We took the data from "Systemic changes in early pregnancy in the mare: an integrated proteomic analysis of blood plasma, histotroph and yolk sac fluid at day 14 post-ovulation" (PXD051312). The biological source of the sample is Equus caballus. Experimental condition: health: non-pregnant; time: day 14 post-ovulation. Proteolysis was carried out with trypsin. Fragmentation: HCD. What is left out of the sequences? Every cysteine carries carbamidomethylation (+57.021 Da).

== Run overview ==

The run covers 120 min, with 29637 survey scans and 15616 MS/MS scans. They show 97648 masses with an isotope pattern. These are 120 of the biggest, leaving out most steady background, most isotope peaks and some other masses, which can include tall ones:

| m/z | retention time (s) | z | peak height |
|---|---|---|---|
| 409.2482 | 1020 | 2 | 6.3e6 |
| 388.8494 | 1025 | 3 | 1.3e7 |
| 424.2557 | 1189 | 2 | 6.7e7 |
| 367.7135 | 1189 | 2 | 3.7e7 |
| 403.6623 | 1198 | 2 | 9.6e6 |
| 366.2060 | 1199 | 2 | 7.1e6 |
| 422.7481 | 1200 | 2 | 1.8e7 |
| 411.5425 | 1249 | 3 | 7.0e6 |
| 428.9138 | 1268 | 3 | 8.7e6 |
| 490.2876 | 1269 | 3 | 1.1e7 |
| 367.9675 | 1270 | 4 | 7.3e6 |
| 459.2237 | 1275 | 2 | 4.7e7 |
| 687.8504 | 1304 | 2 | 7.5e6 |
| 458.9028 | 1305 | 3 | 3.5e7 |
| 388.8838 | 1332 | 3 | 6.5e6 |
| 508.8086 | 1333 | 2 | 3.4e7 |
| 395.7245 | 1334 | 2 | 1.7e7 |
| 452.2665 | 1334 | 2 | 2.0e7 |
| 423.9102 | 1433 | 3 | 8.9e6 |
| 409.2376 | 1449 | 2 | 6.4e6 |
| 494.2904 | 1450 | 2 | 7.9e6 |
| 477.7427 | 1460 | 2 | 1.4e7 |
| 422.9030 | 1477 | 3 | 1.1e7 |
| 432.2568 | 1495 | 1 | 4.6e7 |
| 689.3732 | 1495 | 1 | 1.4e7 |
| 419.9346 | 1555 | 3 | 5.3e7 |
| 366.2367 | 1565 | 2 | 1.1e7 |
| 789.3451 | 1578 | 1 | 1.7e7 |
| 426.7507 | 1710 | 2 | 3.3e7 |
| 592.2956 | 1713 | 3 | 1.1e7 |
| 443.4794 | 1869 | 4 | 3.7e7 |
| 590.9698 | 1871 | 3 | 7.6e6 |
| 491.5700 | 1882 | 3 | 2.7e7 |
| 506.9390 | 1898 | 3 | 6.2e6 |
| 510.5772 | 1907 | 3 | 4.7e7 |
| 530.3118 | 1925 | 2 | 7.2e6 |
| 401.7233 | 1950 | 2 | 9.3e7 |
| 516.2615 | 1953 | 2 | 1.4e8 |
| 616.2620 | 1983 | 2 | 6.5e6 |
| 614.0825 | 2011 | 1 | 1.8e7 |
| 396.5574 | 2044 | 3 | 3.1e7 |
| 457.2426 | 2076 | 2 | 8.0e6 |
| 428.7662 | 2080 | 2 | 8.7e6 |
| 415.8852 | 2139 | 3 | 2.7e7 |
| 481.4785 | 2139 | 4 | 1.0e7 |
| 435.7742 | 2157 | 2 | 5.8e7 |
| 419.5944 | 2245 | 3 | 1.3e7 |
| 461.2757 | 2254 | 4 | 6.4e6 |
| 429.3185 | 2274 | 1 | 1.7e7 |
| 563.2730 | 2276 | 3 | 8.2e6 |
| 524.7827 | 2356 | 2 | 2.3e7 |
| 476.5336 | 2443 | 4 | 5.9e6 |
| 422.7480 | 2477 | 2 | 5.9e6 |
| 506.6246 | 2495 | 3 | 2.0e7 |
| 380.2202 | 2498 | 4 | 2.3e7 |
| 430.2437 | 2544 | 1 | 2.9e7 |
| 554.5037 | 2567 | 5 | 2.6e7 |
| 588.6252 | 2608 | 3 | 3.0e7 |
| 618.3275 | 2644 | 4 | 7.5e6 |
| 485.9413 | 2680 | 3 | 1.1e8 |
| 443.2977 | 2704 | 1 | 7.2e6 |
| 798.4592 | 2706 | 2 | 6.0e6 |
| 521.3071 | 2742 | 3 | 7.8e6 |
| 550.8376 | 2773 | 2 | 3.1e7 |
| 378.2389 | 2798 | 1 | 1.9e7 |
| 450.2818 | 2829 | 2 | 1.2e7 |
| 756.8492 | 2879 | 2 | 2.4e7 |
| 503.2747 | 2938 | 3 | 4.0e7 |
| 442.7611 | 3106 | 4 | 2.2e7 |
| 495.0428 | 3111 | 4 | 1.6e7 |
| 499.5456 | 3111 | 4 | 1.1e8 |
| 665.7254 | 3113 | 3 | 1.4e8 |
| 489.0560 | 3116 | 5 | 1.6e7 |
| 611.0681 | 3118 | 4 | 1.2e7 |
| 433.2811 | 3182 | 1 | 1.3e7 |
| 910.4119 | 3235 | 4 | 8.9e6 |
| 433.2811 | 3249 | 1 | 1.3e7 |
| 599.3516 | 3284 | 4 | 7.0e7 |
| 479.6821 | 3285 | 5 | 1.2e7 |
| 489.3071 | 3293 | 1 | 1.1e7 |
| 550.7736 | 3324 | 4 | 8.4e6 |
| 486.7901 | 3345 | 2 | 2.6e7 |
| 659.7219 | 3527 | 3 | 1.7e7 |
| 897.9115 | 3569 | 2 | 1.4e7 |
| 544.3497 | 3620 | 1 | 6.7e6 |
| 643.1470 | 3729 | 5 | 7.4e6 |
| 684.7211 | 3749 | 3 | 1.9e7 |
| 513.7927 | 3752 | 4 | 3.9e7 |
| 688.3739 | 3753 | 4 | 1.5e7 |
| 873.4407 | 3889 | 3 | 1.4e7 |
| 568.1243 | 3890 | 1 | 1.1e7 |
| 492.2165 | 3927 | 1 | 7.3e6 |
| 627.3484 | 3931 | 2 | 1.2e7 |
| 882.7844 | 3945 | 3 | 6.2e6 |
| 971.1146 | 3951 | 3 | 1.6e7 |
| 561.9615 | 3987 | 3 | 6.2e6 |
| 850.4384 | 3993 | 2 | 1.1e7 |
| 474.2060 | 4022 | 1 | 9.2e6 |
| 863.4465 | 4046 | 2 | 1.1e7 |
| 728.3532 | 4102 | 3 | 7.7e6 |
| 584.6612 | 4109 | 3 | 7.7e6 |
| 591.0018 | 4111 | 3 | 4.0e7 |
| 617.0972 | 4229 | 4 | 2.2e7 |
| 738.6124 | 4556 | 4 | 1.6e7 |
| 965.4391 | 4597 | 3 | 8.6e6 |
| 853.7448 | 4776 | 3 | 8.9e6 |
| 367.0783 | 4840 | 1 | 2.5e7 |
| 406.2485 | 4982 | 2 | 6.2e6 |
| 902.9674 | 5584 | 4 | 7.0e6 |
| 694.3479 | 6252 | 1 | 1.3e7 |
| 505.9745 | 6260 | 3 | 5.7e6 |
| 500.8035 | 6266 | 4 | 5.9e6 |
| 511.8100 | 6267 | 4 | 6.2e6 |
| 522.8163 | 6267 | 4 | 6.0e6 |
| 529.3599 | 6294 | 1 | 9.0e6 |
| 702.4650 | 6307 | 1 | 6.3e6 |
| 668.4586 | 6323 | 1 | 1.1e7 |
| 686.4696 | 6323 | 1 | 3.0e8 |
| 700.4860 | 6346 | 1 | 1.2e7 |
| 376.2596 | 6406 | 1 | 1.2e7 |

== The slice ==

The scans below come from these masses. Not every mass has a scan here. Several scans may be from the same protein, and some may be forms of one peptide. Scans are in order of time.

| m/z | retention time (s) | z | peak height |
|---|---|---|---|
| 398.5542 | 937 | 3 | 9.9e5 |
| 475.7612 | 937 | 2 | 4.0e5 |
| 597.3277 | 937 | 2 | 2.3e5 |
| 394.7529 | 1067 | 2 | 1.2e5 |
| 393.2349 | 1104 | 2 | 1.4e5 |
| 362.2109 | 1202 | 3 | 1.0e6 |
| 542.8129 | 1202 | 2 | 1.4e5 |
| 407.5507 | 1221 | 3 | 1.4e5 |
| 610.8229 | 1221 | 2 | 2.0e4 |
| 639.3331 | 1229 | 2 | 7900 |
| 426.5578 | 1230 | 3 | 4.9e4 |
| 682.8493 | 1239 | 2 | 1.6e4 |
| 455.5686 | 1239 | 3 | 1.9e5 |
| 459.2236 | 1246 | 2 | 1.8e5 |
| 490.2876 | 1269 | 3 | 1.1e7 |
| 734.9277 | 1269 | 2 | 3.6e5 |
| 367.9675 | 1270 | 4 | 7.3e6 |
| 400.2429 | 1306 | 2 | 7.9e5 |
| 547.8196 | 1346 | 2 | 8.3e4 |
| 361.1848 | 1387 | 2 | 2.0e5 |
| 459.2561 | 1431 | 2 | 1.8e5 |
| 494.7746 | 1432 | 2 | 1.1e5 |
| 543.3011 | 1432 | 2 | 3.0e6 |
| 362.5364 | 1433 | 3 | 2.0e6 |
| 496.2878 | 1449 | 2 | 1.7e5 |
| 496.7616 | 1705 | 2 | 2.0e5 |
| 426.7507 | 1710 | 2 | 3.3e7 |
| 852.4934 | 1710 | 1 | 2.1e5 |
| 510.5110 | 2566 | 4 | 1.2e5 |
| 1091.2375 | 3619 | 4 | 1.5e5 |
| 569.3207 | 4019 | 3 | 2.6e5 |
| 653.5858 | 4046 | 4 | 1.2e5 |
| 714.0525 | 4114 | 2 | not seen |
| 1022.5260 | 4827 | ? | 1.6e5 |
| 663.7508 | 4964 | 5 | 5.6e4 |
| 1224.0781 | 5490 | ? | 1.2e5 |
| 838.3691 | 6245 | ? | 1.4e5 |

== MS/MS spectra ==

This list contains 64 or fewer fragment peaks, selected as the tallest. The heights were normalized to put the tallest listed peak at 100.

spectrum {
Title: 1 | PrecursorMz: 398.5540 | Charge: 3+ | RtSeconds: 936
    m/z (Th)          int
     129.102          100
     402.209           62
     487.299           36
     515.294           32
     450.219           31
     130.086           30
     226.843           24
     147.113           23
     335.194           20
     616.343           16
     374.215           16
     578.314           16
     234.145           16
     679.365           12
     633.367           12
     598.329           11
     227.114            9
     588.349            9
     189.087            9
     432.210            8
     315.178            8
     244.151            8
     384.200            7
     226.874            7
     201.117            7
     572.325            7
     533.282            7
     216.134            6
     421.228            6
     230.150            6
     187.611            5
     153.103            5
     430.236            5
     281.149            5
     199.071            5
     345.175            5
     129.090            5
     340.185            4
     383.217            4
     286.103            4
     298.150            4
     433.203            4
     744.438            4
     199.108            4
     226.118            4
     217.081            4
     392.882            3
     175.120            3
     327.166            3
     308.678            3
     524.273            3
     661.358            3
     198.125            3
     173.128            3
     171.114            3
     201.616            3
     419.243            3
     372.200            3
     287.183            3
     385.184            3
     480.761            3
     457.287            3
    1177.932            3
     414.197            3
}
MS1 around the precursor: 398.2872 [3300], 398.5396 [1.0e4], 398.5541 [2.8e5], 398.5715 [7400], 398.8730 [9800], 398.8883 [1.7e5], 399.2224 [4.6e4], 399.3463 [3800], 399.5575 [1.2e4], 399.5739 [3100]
Annotated peaks: 129.102 = y1-H2O, 130.086 = y1-NH3, 147.113 = y1, 189.087 = TS internal, 199.071 = DT-H2O internal, 216.134 = y2-H2O, 217.081 = DT internal, 227.114 = b2-NH3, 230.150 = TK internal, 234.145 = y2, 281.149 = y5-NH3²⁺, 287.183 = a3, 298.150 = b3-NH3, 308.678 = b6²⁺, 315.178 = b3, 327.166 = TKD-H2O internal, 335.194 = y3, 340.185 = y6²⁺, 345.175 = TKD internal, 374.215 = a4, 384.200 = b4-H2O, 385.184 = b4-NH3, 392.882 = precursor-NH3³⁺, 402.209 = b4, 421.228 = b8-H2O²⁺, 430.236 = b8²⁺, 432.210 = y4-H2O, 450.219 = y4, 480.761 = b9²⁺, 487.299 = a5, 515.294 = b5, 524.273 = b10²⁺, 578.314 = y5, 588.349 = a6, 598.329 = b6-H2O, 616.343 = b6, 661.358 = y6-H2O, 679.365 = y6, 744.438 = b7
Best candidate: SRASITKDTSK
P(correct): 99%
Could also be: -

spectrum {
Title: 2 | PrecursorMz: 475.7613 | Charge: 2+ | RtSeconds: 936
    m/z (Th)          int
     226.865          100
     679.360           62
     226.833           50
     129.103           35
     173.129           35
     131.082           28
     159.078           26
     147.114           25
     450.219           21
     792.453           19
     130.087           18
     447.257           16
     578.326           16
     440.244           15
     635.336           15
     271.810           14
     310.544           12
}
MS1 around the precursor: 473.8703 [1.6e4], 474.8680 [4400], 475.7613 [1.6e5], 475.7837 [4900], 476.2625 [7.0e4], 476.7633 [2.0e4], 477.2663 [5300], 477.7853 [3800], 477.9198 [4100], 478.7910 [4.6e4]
Against scan 1, the neutral mass is about 243.13 Da lighter. The peaks in common include scan 1's y1, y4, y5 and y6. Shifted by that mass: that scan's b4 to 159.078 (b2 here).
Annotated peaks: 129.103 = y1-H2O, 130.087 = y1-NH3, 131.082 = a2, 147.114 = y1, 159.078 = b2, 440.244 = y8²⁺, 450.219 = y4, 578.326 = y5, 679.360 = y6, 792.453 = y7
Best candidate: ASITKDTSK
P(correct): 99%
Could also be: -

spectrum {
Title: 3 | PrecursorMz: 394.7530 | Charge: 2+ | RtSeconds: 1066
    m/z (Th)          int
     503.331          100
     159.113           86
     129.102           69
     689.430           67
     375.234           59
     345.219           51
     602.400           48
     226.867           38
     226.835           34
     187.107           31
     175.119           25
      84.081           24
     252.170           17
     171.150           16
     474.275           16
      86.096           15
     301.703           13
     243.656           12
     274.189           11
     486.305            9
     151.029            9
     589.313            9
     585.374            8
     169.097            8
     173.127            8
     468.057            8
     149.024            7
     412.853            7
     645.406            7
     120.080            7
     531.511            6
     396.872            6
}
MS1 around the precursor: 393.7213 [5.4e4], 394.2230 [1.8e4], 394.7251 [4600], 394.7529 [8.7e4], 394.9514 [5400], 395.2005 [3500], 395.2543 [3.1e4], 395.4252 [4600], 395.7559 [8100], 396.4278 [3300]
Annotated peaks: 84.081 = immonium K-NH3, 159.113 = a2, 169.097 = b2-H2O, 175.119 = y1, 187.107 = b2, 243.656 = y4-NH3²⁺, 252.170 = y4²⁺, 274.189 = y2, 301.703 = y5²⁺, 345.219 = y6²⁺, 375.234 = y3, 486.305 = y4-NH3, 503.331 = y4, 585.374 = y5-NH3, 602.400 = y5, 689.430 = y6
Best candidate: VSVKTVR
P(correct): 99%
Could also be: -

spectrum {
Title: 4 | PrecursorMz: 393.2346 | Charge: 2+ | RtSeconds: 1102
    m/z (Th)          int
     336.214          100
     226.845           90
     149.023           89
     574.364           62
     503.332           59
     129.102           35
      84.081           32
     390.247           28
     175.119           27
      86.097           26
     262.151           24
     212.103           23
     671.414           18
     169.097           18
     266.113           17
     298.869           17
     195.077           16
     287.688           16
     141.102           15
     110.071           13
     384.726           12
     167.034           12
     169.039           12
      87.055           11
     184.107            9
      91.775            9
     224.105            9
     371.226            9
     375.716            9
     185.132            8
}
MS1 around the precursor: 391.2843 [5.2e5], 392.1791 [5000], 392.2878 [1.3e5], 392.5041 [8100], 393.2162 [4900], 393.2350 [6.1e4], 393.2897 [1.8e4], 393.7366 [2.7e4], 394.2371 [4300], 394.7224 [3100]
Annotated peaks: 84.081 = immonium K-NH3, 86.097 = immonium L/I, 87.055 = a1, 141.102 = PA-CO internal, 169.097 = PA internal, 175.119 = y1, 184.107 = a2, 195.077 = b2-NH3, 212.103 = b2, 262.151 = y2, 266.113 = b3-NH3, 287.688 = y5²⁺, 336.214 = y6²⁺, 384.726 = precursor-NH3²⁺, 390.247 = y3, 503.332 = y4, 574.364 = y5, 671.414 = y6
Best candidate: NPALKSR
P(correct): 99%
Could also be: -

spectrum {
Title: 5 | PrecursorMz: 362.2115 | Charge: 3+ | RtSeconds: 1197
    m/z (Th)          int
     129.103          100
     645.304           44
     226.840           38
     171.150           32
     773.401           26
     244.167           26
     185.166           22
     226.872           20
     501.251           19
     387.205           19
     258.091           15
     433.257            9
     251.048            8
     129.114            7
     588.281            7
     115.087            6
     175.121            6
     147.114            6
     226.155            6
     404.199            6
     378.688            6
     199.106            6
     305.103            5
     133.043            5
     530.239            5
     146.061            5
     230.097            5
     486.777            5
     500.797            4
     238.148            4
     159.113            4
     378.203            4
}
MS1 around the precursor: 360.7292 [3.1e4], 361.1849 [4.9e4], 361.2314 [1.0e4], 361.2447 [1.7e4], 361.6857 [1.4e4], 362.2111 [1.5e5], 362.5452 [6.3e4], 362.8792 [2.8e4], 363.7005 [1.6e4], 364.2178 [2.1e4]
Annotated peaks: 129.103 = y1-H2O, 133.043 = immonium C(cam), 147.114 = y1, 185.166 = a2, 226.155 = y2-H2O, 244.167 = y2, 378.203 = y7-H2O²⁺, 378.688 = y7-NH3²⁺, 387.205 = y7²⁺, 404.199 = y3, 501.251 = y4, 588.281 = y5, 645.304 = y6, 773.401 = y7
Best candidate: IVVKGSPCPK
P(correct): 99%
Could also be: -

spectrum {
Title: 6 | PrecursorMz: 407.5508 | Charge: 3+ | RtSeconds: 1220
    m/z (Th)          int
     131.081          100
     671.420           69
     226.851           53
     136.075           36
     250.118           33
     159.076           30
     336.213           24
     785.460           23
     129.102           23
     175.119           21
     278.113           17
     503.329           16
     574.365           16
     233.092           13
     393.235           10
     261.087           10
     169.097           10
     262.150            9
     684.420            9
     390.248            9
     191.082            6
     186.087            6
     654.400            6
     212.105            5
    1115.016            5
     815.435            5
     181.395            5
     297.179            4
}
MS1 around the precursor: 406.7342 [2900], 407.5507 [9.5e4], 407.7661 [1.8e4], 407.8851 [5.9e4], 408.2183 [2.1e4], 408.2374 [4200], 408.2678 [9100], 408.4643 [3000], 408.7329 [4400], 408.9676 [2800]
Relative to scan 4, this peptide measures about 435.18 Da heavier. The peaks in common include that scan's y1, y2, y3, y4, y5, y6 and y6²⁺.
Annotated peaks: 131.081 = a2, 136.075 = immonium Y, 159.076 = b2, 169.097 = PA internal, 175.119 = y1, 186.087 = AN internal, 250.118 = NY-CO internal, 262.150 = y2, 278.113 = NY internal, 336.213 = y6²⁺, 390.248 = y3, 393.235 = y7²⁺, 503.329 = y4, 574.365 = y5, 654.400 = y6-NH3, 671.420 = y6, 785.460 = y7
Best candidate: SANYNPALKSR
P(correct): 99%
Could also be: -

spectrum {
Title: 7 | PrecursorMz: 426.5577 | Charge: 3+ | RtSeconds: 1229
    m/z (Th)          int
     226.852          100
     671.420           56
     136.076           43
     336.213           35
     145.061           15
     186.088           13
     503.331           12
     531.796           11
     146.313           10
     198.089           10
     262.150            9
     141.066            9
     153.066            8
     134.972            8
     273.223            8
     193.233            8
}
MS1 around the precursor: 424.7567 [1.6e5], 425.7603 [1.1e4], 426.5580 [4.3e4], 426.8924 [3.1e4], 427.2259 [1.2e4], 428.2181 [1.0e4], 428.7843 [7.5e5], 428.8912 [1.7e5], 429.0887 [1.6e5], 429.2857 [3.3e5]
Relative to scan 6, the neutral mass is about 57.02 Da heavier. Shared peaks include scan 6's y2, y4, y6 and y6²⁺.
Annotated peaks: 136.076 = immonium Y, 145.061 = b2, 186.088 = AN internal, 198.089 = b3-H2O, 262.150 = y2, 336.213 = y6²⁺, 503.331 = y4, 531.796 = y9²⁺, 671.420 = y6
Best candidate: GSANYNPALKSR
P(correct): 90%
Could also be: -

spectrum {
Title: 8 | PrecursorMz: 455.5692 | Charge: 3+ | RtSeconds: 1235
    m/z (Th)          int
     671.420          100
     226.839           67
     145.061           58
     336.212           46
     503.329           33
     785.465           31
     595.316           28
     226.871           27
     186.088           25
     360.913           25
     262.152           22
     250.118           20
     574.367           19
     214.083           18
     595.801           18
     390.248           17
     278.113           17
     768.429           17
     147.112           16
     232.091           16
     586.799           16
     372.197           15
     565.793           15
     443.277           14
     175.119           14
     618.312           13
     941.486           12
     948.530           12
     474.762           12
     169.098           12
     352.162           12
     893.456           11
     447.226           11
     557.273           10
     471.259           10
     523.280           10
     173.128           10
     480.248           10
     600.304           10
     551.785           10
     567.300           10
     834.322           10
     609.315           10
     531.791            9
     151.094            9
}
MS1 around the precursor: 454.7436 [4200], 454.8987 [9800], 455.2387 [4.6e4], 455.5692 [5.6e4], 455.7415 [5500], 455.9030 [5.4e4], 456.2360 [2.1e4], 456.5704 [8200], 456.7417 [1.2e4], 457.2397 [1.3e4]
Relative to scan 7, this peptide measures about 87.03 Da heavier. Shared peaks include that scan's y2, y4, y6, y6²⁺ and y9²⁺. Moved by the same mass: that scan's b2 to 232.091 (b3 here).
Annotated peaks: 145.061 = b2, 169.098 = PA internal, 175.119 = y1, 186.088 = AN internal, 214.083 = b3-H2O, 232.091 = b3, 250.118 = NY-CO internal, 262.152 = y2, 278.113 = NY internal, 336.212 = y6²⁺, 390.248 = y3, 474.762 = y8²⁺, 503.329 = y4, 523.280 = y9-NH3²⁺, 531.791 = y9²⁺, 567.300 = y10²⁺, 574.367 = y5, 586.799 = b12-H2O²⁺, 595.801 = b12²⁺, 671.420 = y6, 768.429 = y7-NH3, 785.465 = y7, 948.530 = y8
Best candidate: SGSANYNPALKSR
P(correct): 99%
Could also be: -

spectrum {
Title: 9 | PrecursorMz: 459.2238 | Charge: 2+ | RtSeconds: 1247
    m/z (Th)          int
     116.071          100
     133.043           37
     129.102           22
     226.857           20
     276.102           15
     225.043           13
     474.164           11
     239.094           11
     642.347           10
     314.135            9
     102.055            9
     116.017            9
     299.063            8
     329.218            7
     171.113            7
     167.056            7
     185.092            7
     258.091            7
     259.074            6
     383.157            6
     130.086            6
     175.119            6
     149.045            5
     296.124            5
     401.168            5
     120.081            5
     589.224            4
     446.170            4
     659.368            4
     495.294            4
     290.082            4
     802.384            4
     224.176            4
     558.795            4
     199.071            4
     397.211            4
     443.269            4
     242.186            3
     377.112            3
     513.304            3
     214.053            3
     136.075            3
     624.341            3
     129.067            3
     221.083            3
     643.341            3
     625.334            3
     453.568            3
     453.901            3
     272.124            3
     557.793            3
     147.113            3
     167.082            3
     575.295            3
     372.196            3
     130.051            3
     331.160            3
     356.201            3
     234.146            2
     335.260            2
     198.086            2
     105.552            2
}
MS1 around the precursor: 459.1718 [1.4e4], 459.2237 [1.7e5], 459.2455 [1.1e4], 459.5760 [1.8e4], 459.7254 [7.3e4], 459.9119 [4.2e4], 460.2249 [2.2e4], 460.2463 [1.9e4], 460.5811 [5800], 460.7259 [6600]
Annotated peaks: 102.055 = immonium E, 116.071 = y1, 133.043 = immonium C(cam), 224.176 = b2-H2O, 242.186 = b2, 258.091 = y2-H2O, 272.124 = SPS internal, 276.102 = y2, 296.124 = PSE-H2O internal, 314.135 = PSE internal, 329.218 = b3, 377.112 = SEC internal, 401.168 = SPSE internal, 474.164 = y4-H2O, 495.294 = b5-H2O, 513.304 = b5, 589.224 = y5, 624.341 = b6-H2O, 642.347 = b6, 802.384 = b7
Best candidate: KLSPSECP
P(correct): 98%
Could also be: -

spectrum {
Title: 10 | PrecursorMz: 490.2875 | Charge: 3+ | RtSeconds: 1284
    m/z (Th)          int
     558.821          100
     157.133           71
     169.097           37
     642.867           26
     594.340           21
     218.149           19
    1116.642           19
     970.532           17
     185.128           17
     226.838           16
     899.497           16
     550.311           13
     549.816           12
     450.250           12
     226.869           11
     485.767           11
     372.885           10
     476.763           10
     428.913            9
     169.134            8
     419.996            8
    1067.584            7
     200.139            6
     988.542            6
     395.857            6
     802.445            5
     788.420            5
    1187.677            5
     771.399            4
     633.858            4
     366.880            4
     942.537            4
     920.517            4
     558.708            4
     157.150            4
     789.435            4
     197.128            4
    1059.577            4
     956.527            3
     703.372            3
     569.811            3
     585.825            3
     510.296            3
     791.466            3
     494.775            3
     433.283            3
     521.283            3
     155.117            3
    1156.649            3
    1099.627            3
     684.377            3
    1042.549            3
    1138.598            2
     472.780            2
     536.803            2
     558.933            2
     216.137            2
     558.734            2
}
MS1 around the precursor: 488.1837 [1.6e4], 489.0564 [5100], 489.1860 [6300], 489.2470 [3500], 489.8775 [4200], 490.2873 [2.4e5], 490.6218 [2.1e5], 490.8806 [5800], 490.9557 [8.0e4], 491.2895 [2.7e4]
Annotated peaks: 157.133 = a2, 169.097 = PA internal, 169.134 = PV-CO internal, 185.128 = b2, 197.128 = PV internal, 200.139 = y2-H2O, 218.149 = y2, 428.913 = y12³⁺, 433.283 = y4, 510.296 = y9²⁺, 549.816 = y10-H2O²⁺, 550.311 = y10-NH3²⁺, 558.821 = y10²⁺, 585.825 = y11-NH3²⁺, 594.340 = y11²⁺, 633.858 = y12-H2O²⁺, 642.867 = y12²⁺, 791.466 = y7, 920.517 = y8, 1116.642 = y10, 1187.677 = y11
Best candidate: ALPAPVERTTSKAK
P(correct): 99%
Could also be: -

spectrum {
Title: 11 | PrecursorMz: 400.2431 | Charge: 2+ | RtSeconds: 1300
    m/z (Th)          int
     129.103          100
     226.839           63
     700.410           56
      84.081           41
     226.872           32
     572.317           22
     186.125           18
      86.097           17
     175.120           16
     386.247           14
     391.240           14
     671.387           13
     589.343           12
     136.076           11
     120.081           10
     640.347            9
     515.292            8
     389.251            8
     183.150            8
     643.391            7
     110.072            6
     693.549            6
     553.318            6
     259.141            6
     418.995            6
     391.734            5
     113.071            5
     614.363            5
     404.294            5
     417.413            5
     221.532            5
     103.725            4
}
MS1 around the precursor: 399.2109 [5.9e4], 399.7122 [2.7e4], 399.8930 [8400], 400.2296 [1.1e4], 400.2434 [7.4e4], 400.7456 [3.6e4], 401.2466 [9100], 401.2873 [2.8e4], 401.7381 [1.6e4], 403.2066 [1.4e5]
Annotated peaks: 84.081 = immonium K-NH3, 86.097 = immonium L/I, 175.120 = y1, 186.125 = b2, 259.141 = y2-NH3, 389.251 = y3, 391.240 = precursor-H2O²⁺, 391.734 = precursor-NH3²⁺, 614.363 = y5, 671.387 = y6
Best candidate: KGPQLTR
P(correct): 95%
Could also be: -

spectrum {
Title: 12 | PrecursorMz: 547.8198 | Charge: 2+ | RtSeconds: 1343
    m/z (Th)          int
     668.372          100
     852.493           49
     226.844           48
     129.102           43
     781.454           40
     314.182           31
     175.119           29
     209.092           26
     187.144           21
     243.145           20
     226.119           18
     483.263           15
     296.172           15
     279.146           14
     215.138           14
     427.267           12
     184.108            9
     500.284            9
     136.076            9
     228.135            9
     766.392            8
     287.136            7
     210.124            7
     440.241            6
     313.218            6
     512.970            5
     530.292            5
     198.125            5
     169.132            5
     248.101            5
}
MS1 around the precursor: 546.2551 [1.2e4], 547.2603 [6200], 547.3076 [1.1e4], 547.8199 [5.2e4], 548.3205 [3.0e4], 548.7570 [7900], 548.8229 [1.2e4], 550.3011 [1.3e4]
Annotated peaks: 175.119 = y1, 226.119 = b2-NH3, 243.145 = b2, 287.136 = y2-NH3, 296.172 = b3-H2O, 314.182 = b3, 427.267 = b4, 500.284 = y4, 668.372 = y6, 781.454 = y7, 852.493 = y8
Best candidate: NKALPAPVER
P(correct): 99%
Could also be: -

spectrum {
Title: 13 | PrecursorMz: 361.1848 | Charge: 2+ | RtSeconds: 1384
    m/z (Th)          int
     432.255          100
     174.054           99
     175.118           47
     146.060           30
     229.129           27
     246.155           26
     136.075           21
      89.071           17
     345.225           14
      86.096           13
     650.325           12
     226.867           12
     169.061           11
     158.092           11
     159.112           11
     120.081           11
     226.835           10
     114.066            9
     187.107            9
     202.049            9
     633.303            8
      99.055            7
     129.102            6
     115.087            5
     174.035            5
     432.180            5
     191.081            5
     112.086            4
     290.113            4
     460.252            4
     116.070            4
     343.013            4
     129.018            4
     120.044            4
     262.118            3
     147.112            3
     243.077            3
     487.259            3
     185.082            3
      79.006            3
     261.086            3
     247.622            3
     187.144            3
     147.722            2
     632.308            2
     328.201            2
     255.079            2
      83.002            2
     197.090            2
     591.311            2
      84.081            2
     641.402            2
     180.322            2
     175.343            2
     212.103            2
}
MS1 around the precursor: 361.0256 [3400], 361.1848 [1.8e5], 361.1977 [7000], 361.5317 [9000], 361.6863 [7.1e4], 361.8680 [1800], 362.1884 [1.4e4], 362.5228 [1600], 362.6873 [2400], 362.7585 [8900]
Annotated peaks: 112.086 = immonium R-NH3, 158.092 = y1-NH3, 175.118 = y1, 191.081 = a2, 229.129 = y2-NH3, 246.155 = y2, 262.118 = a3, 290.113 = b3, 328.201 = y3-NH3, 345.225 = y3, 432.255 = y4
Best candidate: MSASVAR
P(correct): 50%
Could also be: M(+15.99)AASVAR (prob. 5%)

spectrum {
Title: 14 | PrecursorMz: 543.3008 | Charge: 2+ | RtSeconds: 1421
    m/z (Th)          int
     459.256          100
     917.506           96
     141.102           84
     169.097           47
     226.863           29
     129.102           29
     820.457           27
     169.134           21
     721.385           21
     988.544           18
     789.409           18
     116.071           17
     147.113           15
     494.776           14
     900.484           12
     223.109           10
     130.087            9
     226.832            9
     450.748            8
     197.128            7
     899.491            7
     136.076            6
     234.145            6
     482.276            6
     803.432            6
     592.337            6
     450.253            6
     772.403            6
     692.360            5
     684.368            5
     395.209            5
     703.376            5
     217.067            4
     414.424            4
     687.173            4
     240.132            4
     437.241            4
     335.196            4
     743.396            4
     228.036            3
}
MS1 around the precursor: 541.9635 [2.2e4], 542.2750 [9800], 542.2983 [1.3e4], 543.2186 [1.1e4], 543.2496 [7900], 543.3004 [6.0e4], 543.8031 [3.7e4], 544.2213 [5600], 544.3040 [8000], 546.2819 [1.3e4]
Annotated peaks: 129.102 = y1-H2O, 130.087 = y1-NH3, 141.102 = a2, 147.113 = y1, 169.097 = b2, 169.134 = PV-CO internal, 197.128 = PV internal, 234.145 = y2, 335.196 = y3, 450.253 = y8-H2O²⁺, 450.748 = y8-NH3²⁺, 459.256 = y8²⁺, 482.276 = PVER internal, 494.776 = y9²⁺, 592.337 = y5, 684.368 = PVERTT internal, 703.376 = y6-H2O, 721.385 = y6, 803.432 = y7-NH3, 820.457 = y7, 899.491 = y8-H2O, 900.484 = y8-NH3, 917.506 = y8, 988.544 = y9
Best candidate: PAPVERTTSK
P(correct): 99%
Could also be: -

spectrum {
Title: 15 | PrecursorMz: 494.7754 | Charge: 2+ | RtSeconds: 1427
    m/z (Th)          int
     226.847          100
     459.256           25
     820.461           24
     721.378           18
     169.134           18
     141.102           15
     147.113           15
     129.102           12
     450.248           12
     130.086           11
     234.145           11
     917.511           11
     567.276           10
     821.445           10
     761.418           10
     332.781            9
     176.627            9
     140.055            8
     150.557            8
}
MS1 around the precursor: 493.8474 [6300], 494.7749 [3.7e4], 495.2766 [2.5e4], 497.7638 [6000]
Relative to scan 14, this peptide measures about 97.05 Da lighter. The two peak together, so the shorter may have broken off the longer in the ion source. Shared peaks include scan 14's y1, y2, y6, y7, y8 and y8²⁺.
Annotated peaks: 129.102 = y1-H2O, 130.086 = y1-NH3, 141.102 = a2, 147.113 = y1, 234.145 = y2, 450.248 = y8-H2O²⁺, 459.256 = y8²⁺, 721.378 = y6, 820.461 = y7, 917.511 = y8
Best candidate: APVERTTSK
P(correct): 99%
Could also be: -

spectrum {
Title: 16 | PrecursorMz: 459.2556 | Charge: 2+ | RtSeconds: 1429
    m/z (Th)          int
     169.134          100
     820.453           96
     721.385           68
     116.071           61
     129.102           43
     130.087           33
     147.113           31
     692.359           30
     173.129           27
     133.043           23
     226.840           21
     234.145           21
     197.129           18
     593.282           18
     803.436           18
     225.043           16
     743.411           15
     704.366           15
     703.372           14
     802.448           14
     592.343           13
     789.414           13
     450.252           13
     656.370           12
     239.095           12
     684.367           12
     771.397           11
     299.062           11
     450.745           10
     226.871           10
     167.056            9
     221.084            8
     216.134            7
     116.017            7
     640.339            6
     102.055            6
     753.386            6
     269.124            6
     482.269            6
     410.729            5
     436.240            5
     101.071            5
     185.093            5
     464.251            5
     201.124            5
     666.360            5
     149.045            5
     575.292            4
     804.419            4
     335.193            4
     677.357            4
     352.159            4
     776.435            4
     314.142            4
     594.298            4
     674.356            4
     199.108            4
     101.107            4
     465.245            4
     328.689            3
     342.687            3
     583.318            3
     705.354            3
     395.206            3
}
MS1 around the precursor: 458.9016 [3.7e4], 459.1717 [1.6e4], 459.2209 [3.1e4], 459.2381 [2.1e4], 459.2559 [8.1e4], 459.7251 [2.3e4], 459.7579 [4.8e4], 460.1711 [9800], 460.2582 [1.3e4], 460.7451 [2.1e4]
Relative to scan 15, this peptide measures about 71.04 Da lighter. The two peak together, so the shorter may have broken off the longer in the ion source. The peaks in common include that scan's y1, y2, y6 and y7.
Annotated peaks: 101.107 = immonium K, 102.055 = immonium E, 129.102 = y1-H2O, 130.087 = y1-NH3, 147.113 = y1, 169.134 = a2, 197.129 = b2, 216.134 = y2-H2O, 234.145 = y2, 335.193 = y3, 342.687 = b6²⁺, 410.729 = y7²⁺, 436.240 = y4, 450.252 = precursor-H2O²⁺, 450.745 = precursor-NH3²⁺, 465.245 = b4-NH3, 482.269 = b4, 583.318 = b5, 592.343 = y5, 656.370 = a6, 666.360 = b6-H2O, 684.367 = b6, 703.372 = y6-H2O, 721.385 = y6, 753.386 = b7-H2O, 771.397 = b7, 802.448 = y7-H2O, 820.453 = y7
Best candidate: PVERTTSK
P(correct): 99%
Could also be: -

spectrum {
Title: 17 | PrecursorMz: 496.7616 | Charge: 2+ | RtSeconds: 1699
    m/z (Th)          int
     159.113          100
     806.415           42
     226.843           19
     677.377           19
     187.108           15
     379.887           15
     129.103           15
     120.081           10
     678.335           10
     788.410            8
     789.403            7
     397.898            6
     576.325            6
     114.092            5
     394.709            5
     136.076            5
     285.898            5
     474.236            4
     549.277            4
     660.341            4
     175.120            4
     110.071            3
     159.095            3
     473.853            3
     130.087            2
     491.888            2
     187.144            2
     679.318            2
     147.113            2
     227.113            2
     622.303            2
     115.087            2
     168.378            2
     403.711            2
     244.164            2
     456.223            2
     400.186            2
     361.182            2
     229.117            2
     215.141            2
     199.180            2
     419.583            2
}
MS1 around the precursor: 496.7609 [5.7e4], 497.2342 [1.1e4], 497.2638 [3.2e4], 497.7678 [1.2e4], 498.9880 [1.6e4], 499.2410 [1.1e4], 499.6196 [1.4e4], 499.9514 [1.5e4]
Annotated peaks: 129.103 = y1-H2O, 130.087 = y1-NH3, 147.113 = y1, 159.095 = immonium W, 159.113 = a2, 187.108 = b2, 229.117 = VE internal, 394.709 = y6-H2O²⁺, 403.711 = y6²⁺, 576.325 = y4, 660.341 = b6, 677.377 = y5, 788.410 = y6-H2O, 806.415 = y6
Best candidate: SVETSRWK
P(correct): 99%
Could also be: -

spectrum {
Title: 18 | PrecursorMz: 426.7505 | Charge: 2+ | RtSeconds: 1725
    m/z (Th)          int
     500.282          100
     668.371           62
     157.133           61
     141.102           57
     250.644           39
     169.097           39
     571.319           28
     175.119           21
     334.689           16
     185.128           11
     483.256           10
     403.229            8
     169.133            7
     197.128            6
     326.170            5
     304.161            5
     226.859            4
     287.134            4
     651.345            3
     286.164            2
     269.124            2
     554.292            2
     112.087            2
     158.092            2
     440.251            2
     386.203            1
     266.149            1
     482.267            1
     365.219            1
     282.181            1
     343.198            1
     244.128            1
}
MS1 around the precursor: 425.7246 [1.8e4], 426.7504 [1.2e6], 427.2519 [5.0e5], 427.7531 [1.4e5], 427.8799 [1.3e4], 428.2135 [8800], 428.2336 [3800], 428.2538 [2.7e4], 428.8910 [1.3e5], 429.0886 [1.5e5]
Compared with scan 12, this peptide measures about 242.14 Da lighter. Shared peaks include scan 12's y1, y4 and y6. Shifted by that mass: scan 12's b4 to 185.128 (b2 here).
Annotated peaks: 112.087 = immonium R-NH3, 141.102 = PA-CO internal, 157.133 = a2, 158.092 = y1-NH3, 169.097 = PA internal, 169.133 = PV-CO internal, 175.119 = y1, 185.128 = b2, 197.128 = PV internal, 250.644 = y4²⁺, 266.149 = PAP internal, 282.181 = b3, 286.164 = y5²⁺, 287.134 = y2-NH3, 304.161 = y2, 326.170 = PVE internal, 334.689 = y6²⁺, 365.219 = PAPV internal, 386.203 = y3-NH3, 403.229 = y3, 482.267 = y4-H2O, 483.256 = y4-NH3, 500.282 = y4, 554.292 = y5-NH3, 571.319 = y5, 651.345 = y6-NH3, 668.371 = y6
Best candidate: ALPAPVER
P(correct): 99%
Could also be: -

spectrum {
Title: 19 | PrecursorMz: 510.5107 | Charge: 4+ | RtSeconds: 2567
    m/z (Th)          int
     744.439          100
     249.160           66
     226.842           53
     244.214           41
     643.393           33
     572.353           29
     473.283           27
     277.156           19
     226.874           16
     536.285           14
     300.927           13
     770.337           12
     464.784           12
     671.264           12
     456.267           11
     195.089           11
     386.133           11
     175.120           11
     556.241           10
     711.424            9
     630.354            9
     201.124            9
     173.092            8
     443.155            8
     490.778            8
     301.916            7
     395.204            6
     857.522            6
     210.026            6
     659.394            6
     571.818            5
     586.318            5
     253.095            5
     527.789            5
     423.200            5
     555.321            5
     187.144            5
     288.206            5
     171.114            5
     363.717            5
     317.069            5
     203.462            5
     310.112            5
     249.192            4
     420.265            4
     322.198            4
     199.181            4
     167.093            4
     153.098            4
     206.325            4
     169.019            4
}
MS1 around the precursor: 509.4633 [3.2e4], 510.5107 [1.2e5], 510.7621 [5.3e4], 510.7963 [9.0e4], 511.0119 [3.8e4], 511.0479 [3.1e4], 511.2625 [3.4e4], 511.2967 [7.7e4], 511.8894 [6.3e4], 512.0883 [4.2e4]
Annotated peaks: 201.124 = b2, 386.133 = y3, 443.155 = y4, 456.267 = b8²⁺, 536.285 = b9²⁺, 556.241 = y5, 671.264 = y6, 711.424 = b6, 770.337 = y7
Best candidate: ISRKPEVTCVVVDLGHDD
P(correct): 90%
Could also be: -

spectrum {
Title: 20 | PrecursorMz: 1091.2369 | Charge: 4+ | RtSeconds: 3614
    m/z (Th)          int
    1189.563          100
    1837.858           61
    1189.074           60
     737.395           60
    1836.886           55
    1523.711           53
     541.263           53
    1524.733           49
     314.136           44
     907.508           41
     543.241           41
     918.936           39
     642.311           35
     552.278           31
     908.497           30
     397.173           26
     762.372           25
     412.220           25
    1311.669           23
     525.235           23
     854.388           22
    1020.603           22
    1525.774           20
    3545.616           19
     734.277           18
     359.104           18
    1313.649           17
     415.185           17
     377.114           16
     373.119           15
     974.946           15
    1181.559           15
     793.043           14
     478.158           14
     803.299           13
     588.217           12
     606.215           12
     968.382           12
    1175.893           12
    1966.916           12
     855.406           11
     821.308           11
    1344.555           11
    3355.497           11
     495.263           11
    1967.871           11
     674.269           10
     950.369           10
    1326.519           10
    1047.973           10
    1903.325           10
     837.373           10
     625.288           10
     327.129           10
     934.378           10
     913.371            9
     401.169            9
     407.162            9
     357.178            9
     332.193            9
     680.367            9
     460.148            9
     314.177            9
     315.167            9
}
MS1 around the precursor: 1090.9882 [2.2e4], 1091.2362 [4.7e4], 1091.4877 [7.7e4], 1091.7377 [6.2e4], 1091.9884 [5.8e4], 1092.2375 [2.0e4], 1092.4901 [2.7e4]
Annotated peaks: 314.136 = PTD internal, 315.167 = y3-NH3, 332.193 = y3, 357.178 = VQE internal, 359.104 = b3-H2O, 373.119 = PDC internal, 377.114 = b3, 401.169 = SPTD internal, 412.220 = QVPS internal, 415.185 = PTDT internal, 460.148 = b4-H2O, 478.158 = b4, 495.263 = y4, 541.263 = PSVQE internal, 543.241 = PTDTQ internal, 552.278 = y5, 588.217 = b5-H2O, 606.215 = b5, 642.311 = PTDTQV internal, 674.269 = PDCMLG internal, 680.367 = y6, 734.277 = b6, 737.395 = y7, 762.372 = y14²⁺, 793.043 = y22³⁺, 803.299 = b7-H2O, 821.308 = b7, 907.508 = y9, 918.936 = y17²⁺, 950.369 = b8-H2O, 968.382 = b8, 974.946 = y18-NH3²⁺, 1020.603 = y10, 1189.074 = y22²⁺, 1311.669 = y12, 1523.711 = y14, 1836.886 = y17
Best candidate: CSETQQSFSNSSPTDTQVPSVQEPSEPDCMLGIGKGYQGK at M+1
P(correct): 65%
Could also be: CSETQQSFSNSSPTDTQVPSVQ(+0.98)EPSEPDCMLGIGKGYQGK (prob. 10%); CSETQQSFSN(+0.98)SSPTDTQVPSVQEPSEPDCMLGIGKGYQGK (prob. 10%)

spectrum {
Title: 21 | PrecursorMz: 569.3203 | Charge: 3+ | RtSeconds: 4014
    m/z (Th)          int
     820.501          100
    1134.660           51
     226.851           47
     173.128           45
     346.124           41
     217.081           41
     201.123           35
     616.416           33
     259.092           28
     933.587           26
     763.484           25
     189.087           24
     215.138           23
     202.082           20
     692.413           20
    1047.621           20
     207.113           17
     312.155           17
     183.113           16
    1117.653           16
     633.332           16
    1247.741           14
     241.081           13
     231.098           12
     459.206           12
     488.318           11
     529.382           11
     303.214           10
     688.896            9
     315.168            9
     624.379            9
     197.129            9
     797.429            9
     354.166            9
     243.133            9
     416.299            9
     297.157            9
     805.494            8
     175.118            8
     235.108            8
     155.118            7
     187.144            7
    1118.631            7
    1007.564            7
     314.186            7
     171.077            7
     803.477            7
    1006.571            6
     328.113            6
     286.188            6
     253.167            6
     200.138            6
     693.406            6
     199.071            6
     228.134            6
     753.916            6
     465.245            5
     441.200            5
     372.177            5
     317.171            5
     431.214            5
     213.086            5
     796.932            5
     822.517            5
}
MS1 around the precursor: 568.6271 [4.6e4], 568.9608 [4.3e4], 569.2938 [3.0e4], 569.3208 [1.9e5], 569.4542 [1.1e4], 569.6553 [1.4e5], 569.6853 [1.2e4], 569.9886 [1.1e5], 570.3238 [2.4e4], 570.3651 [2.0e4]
Annotated peaks: 173.128 = a2, 183.113 = b2-H2O, 189.087 = SE-CO internal, 199.071 = SE-H2O internal, 200.138 = y3-NH3²⁺, 201.123 = b2, 202.082 = SN internal, 207.113 = FS-CO internal, 215.138 = EI-CO internal, 217.081 = SE internal, 228.134 = NL internal, 231.098 = EE-CO internal, 235.108 = FS internal, 241.081 = EE-H2O internal, 243.133 = EI internal, 259.092 = EE internal, 286.188 = y2-NH3, 297.157 = ISN-H2O internal, 303.214 = y2, 312.155 = b3-H2O, 315.168 = ISN internal, 328.113 = SEE-H2O internal, 346.124 = SEE internal, 354.166 = EEI-H2O internal, 372.177 = EEI internal, 416.299 = y3, 431.214 = a4, 441.200 = b4-H2O, 459.206 = b4, 529.382 = y4, 616.416 = y5, 624.379 = y11²⁺, 688.896 = y12²⁺, 763.484 = y6, 796.932 = y14²⁺, 797.429 = y14²⁺ 13C, 803.477 = y7-NH3, 820.501 = y7, 933.587 = y8, 1047.621 = y9, 1117.653 = y10-NH3, 1134.660 = y10, 1247.741 = y11
Best candidate: LSEEISNLGFSLLRK
P(correct): 99%
Could also be: -

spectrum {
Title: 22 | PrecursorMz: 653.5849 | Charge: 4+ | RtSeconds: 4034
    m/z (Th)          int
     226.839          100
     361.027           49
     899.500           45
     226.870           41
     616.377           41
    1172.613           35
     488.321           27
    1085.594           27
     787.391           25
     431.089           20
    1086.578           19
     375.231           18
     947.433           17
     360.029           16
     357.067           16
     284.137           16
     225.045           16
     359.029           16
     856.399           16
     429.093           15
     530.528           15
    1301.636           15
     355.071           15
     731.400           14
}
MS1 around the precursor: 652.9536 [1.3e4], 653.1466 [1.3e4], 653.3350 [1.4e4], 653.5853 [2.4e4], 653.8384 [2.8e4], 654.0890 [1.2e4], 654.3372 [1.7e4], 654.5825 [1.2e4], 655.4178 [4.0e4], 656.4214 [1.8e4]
Annotated peaks: 284.137 = WP internal, 375.231 = y3, 488.321 = y4, 616.377 = y5, 787.391 = b8, 856.399 = b16²⁺, 899.500 = y7, 947.433 = b9, 1085.594 = y8, 1172.613 = y9, 1301.636 = b13
Best candidate: CSGRIVGGCVAIAHSWPWQISLR at M+1
P(correct): 90%
Could also be: -

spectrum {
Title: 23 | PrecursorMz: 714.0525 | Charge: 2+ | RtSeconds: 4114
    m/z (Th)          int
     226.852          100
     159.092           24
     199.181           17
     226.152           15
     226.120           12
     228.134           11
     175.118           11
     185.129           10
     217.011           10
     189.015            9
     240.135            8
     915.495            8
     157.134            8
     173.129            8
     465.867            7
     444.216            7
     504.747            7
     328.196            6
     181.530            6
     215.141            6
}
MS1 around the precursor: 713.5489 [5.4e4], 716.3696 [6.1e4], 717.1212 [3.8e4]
Annotated peaks: none made
Best candidate: not identified

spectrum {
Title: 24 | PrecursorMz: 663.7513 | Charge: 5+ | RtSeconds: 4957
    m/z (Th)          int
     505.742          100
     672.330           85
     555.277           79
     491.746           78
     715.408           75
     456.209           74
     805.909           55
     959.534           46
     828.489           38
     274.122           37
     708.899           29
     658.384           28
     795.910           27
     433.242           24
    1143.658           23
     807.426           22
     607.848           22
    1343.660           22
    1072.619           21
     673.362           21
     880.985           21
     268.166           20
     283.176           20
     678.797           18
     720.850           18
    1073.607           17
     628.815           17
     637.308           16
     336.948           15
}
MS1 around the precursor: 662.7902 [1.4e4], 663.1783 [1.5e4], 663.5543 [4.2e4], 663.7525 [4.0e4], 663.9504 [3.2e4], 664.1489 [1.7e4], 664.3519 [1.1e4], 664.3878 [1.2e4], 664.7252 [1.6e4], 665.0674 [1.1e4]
Annotated peaks: 268.166 = PLG internal, 274.122 = AMA internal, 283.176 = GPK internal, 433.242 = y4, 456.209 = b8²⁺, 505.742 = b9²⁺, 555.277 = b10²⁺, 607.848 = y12²⁺, 628.815 = b11²⁺, 658.384 = y6, 672.330 = b12²⁺, 673.362 = y13²⁺, 708.899 = y14²⁺, 715.408 = y7, 720.850 = b13²⁺, 795.910 = y16²⁺, 805.909 = b15²⁺, 828.489 = y8, 880.985 = y18²⁺, 959.534 = y9, 1072.619 = y10, 1143.658 = y11, 1343.660 = b12
Best candidate: ISMRHDGNVVFSPLGLSSAMAALMLGPKGQTK at M+1
P(correct): 99%
Could also be: -

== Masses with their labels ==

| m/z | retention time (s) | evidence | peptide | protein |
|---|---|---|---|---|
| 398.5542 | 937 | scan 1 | SRASITKDTSK | IGHM |
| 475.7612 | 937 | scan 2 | ASITKDTSK | IGHM |
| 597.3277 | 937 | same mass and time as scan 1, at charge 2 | SRASITKDTSK | IGHM |
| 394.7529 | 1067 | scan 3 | VSVKTVR | Serotransferrin (A0A5F5PPA5) |
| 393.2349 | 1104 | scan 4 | NPALKSR | IGHM |
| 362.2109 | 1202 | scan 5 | IVVKGSPCPK | IGHM |
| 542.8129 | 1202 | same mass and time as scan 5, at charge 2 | IVVKGSPCPK | IGHM |
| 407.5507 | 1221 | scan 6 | SANYNPALKSR | IGHM |
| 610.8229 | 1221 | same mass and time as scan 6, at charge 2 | SANYNPALKSR | IGHM |
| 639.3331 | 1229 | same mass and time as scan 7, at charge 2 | GSANYNPALKSR | IGHM |
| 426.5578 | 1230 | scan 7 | GSANYNPALKSR | IGHM |
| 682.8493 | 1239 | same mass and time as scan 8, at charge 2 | SGSANYNPALKSR | IGHM |
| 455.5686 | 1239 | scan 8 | SGSANYNPALKSR | IGHM |
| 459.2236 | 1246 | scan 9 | KLSPSECP | Ig-like domain-containing protein (A0A9L0TM00) |
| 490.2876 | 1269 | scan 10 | ALPAPVERTTSKAK | IGHM |
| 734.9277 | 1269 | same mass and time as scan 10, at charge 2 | ALPAPVERTTSKAK | IGHM |
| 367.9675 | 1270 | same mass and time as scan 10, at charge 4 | ALPAPVERTTSKAK | IGHM |
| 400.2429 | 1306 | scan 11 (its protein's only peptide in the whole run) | KGPQLTR | GC of Bos taurus, a contaminant (rests on one peptide) |
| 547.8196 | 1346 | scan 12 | NKALPAPVER | IGHM |
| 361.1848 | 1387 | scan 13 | MSASVAR (uncertain) | - |
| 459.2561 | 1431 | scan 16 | PVERTTSK | IGHM |
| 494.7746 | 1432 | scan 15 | APVERTTSK | IGHM |
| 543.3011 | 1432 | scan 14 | PAPVERTTSK | IGHM |
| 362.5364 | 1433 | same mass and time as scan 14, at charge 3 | PAPVERTTSK | IGHM |
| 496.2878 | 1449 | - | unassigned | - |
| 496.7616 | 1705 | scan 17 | SVETSRWK | IGHM |
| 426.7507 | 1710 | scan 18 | ALPAPVER | IGHM |
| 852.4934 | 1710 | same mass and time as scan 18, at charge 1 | ALPAPVER | IGHM |
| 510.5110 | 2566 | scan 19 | ISRKPEVTCVVVDLGHDD | IGHM |
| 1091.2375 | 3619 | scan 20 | CSETQQSFSNSSPTDTQVPSVQEPSEPDCMLGIGKGYQGK at M+1 (uncertain) | PLG |
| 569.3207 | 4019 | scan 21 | LSEEISNLGFSLLRK | SERPINA10 |
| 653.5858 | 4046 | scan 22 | CSGRIVGGCVAIAHSWPWQISLR at M+1 | PLG |
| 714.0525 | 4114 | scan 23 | unassigned | - |
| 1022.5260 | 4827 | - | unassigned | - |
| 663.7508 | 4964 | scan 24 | ISMRHDGNVVFSPLGLSSAMAALMLGPKGQTK at M+1 | SERPINA10 |
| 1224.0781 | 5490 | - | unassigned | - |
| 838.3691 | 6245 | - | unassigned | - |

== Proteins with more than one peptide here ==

- Scans 1, 2, 4, 5, 6, 7, 8, 10, 12, 14, 15, 16, 17, 18 and 19: 15 peptides of Immunoglobulin heavy constant mu (IGHM, H9GZQ9). These scans cover residues 73-94, 226-235, 260-277, 332-347 and 420-427 of its 525 residues.
- Scans 20 and 22: 2 peptides of Plasminogen (PLG, A0A9L0SQ87). These scans cover residues 521-560 and 645-667 of its 878 residues.
- Scans 21 and 24: 2 peptides of Serpin family A member 10 (SERPINA10, A0A5F5Q4D2). These scans cover residues 107-153 of its 476 residues.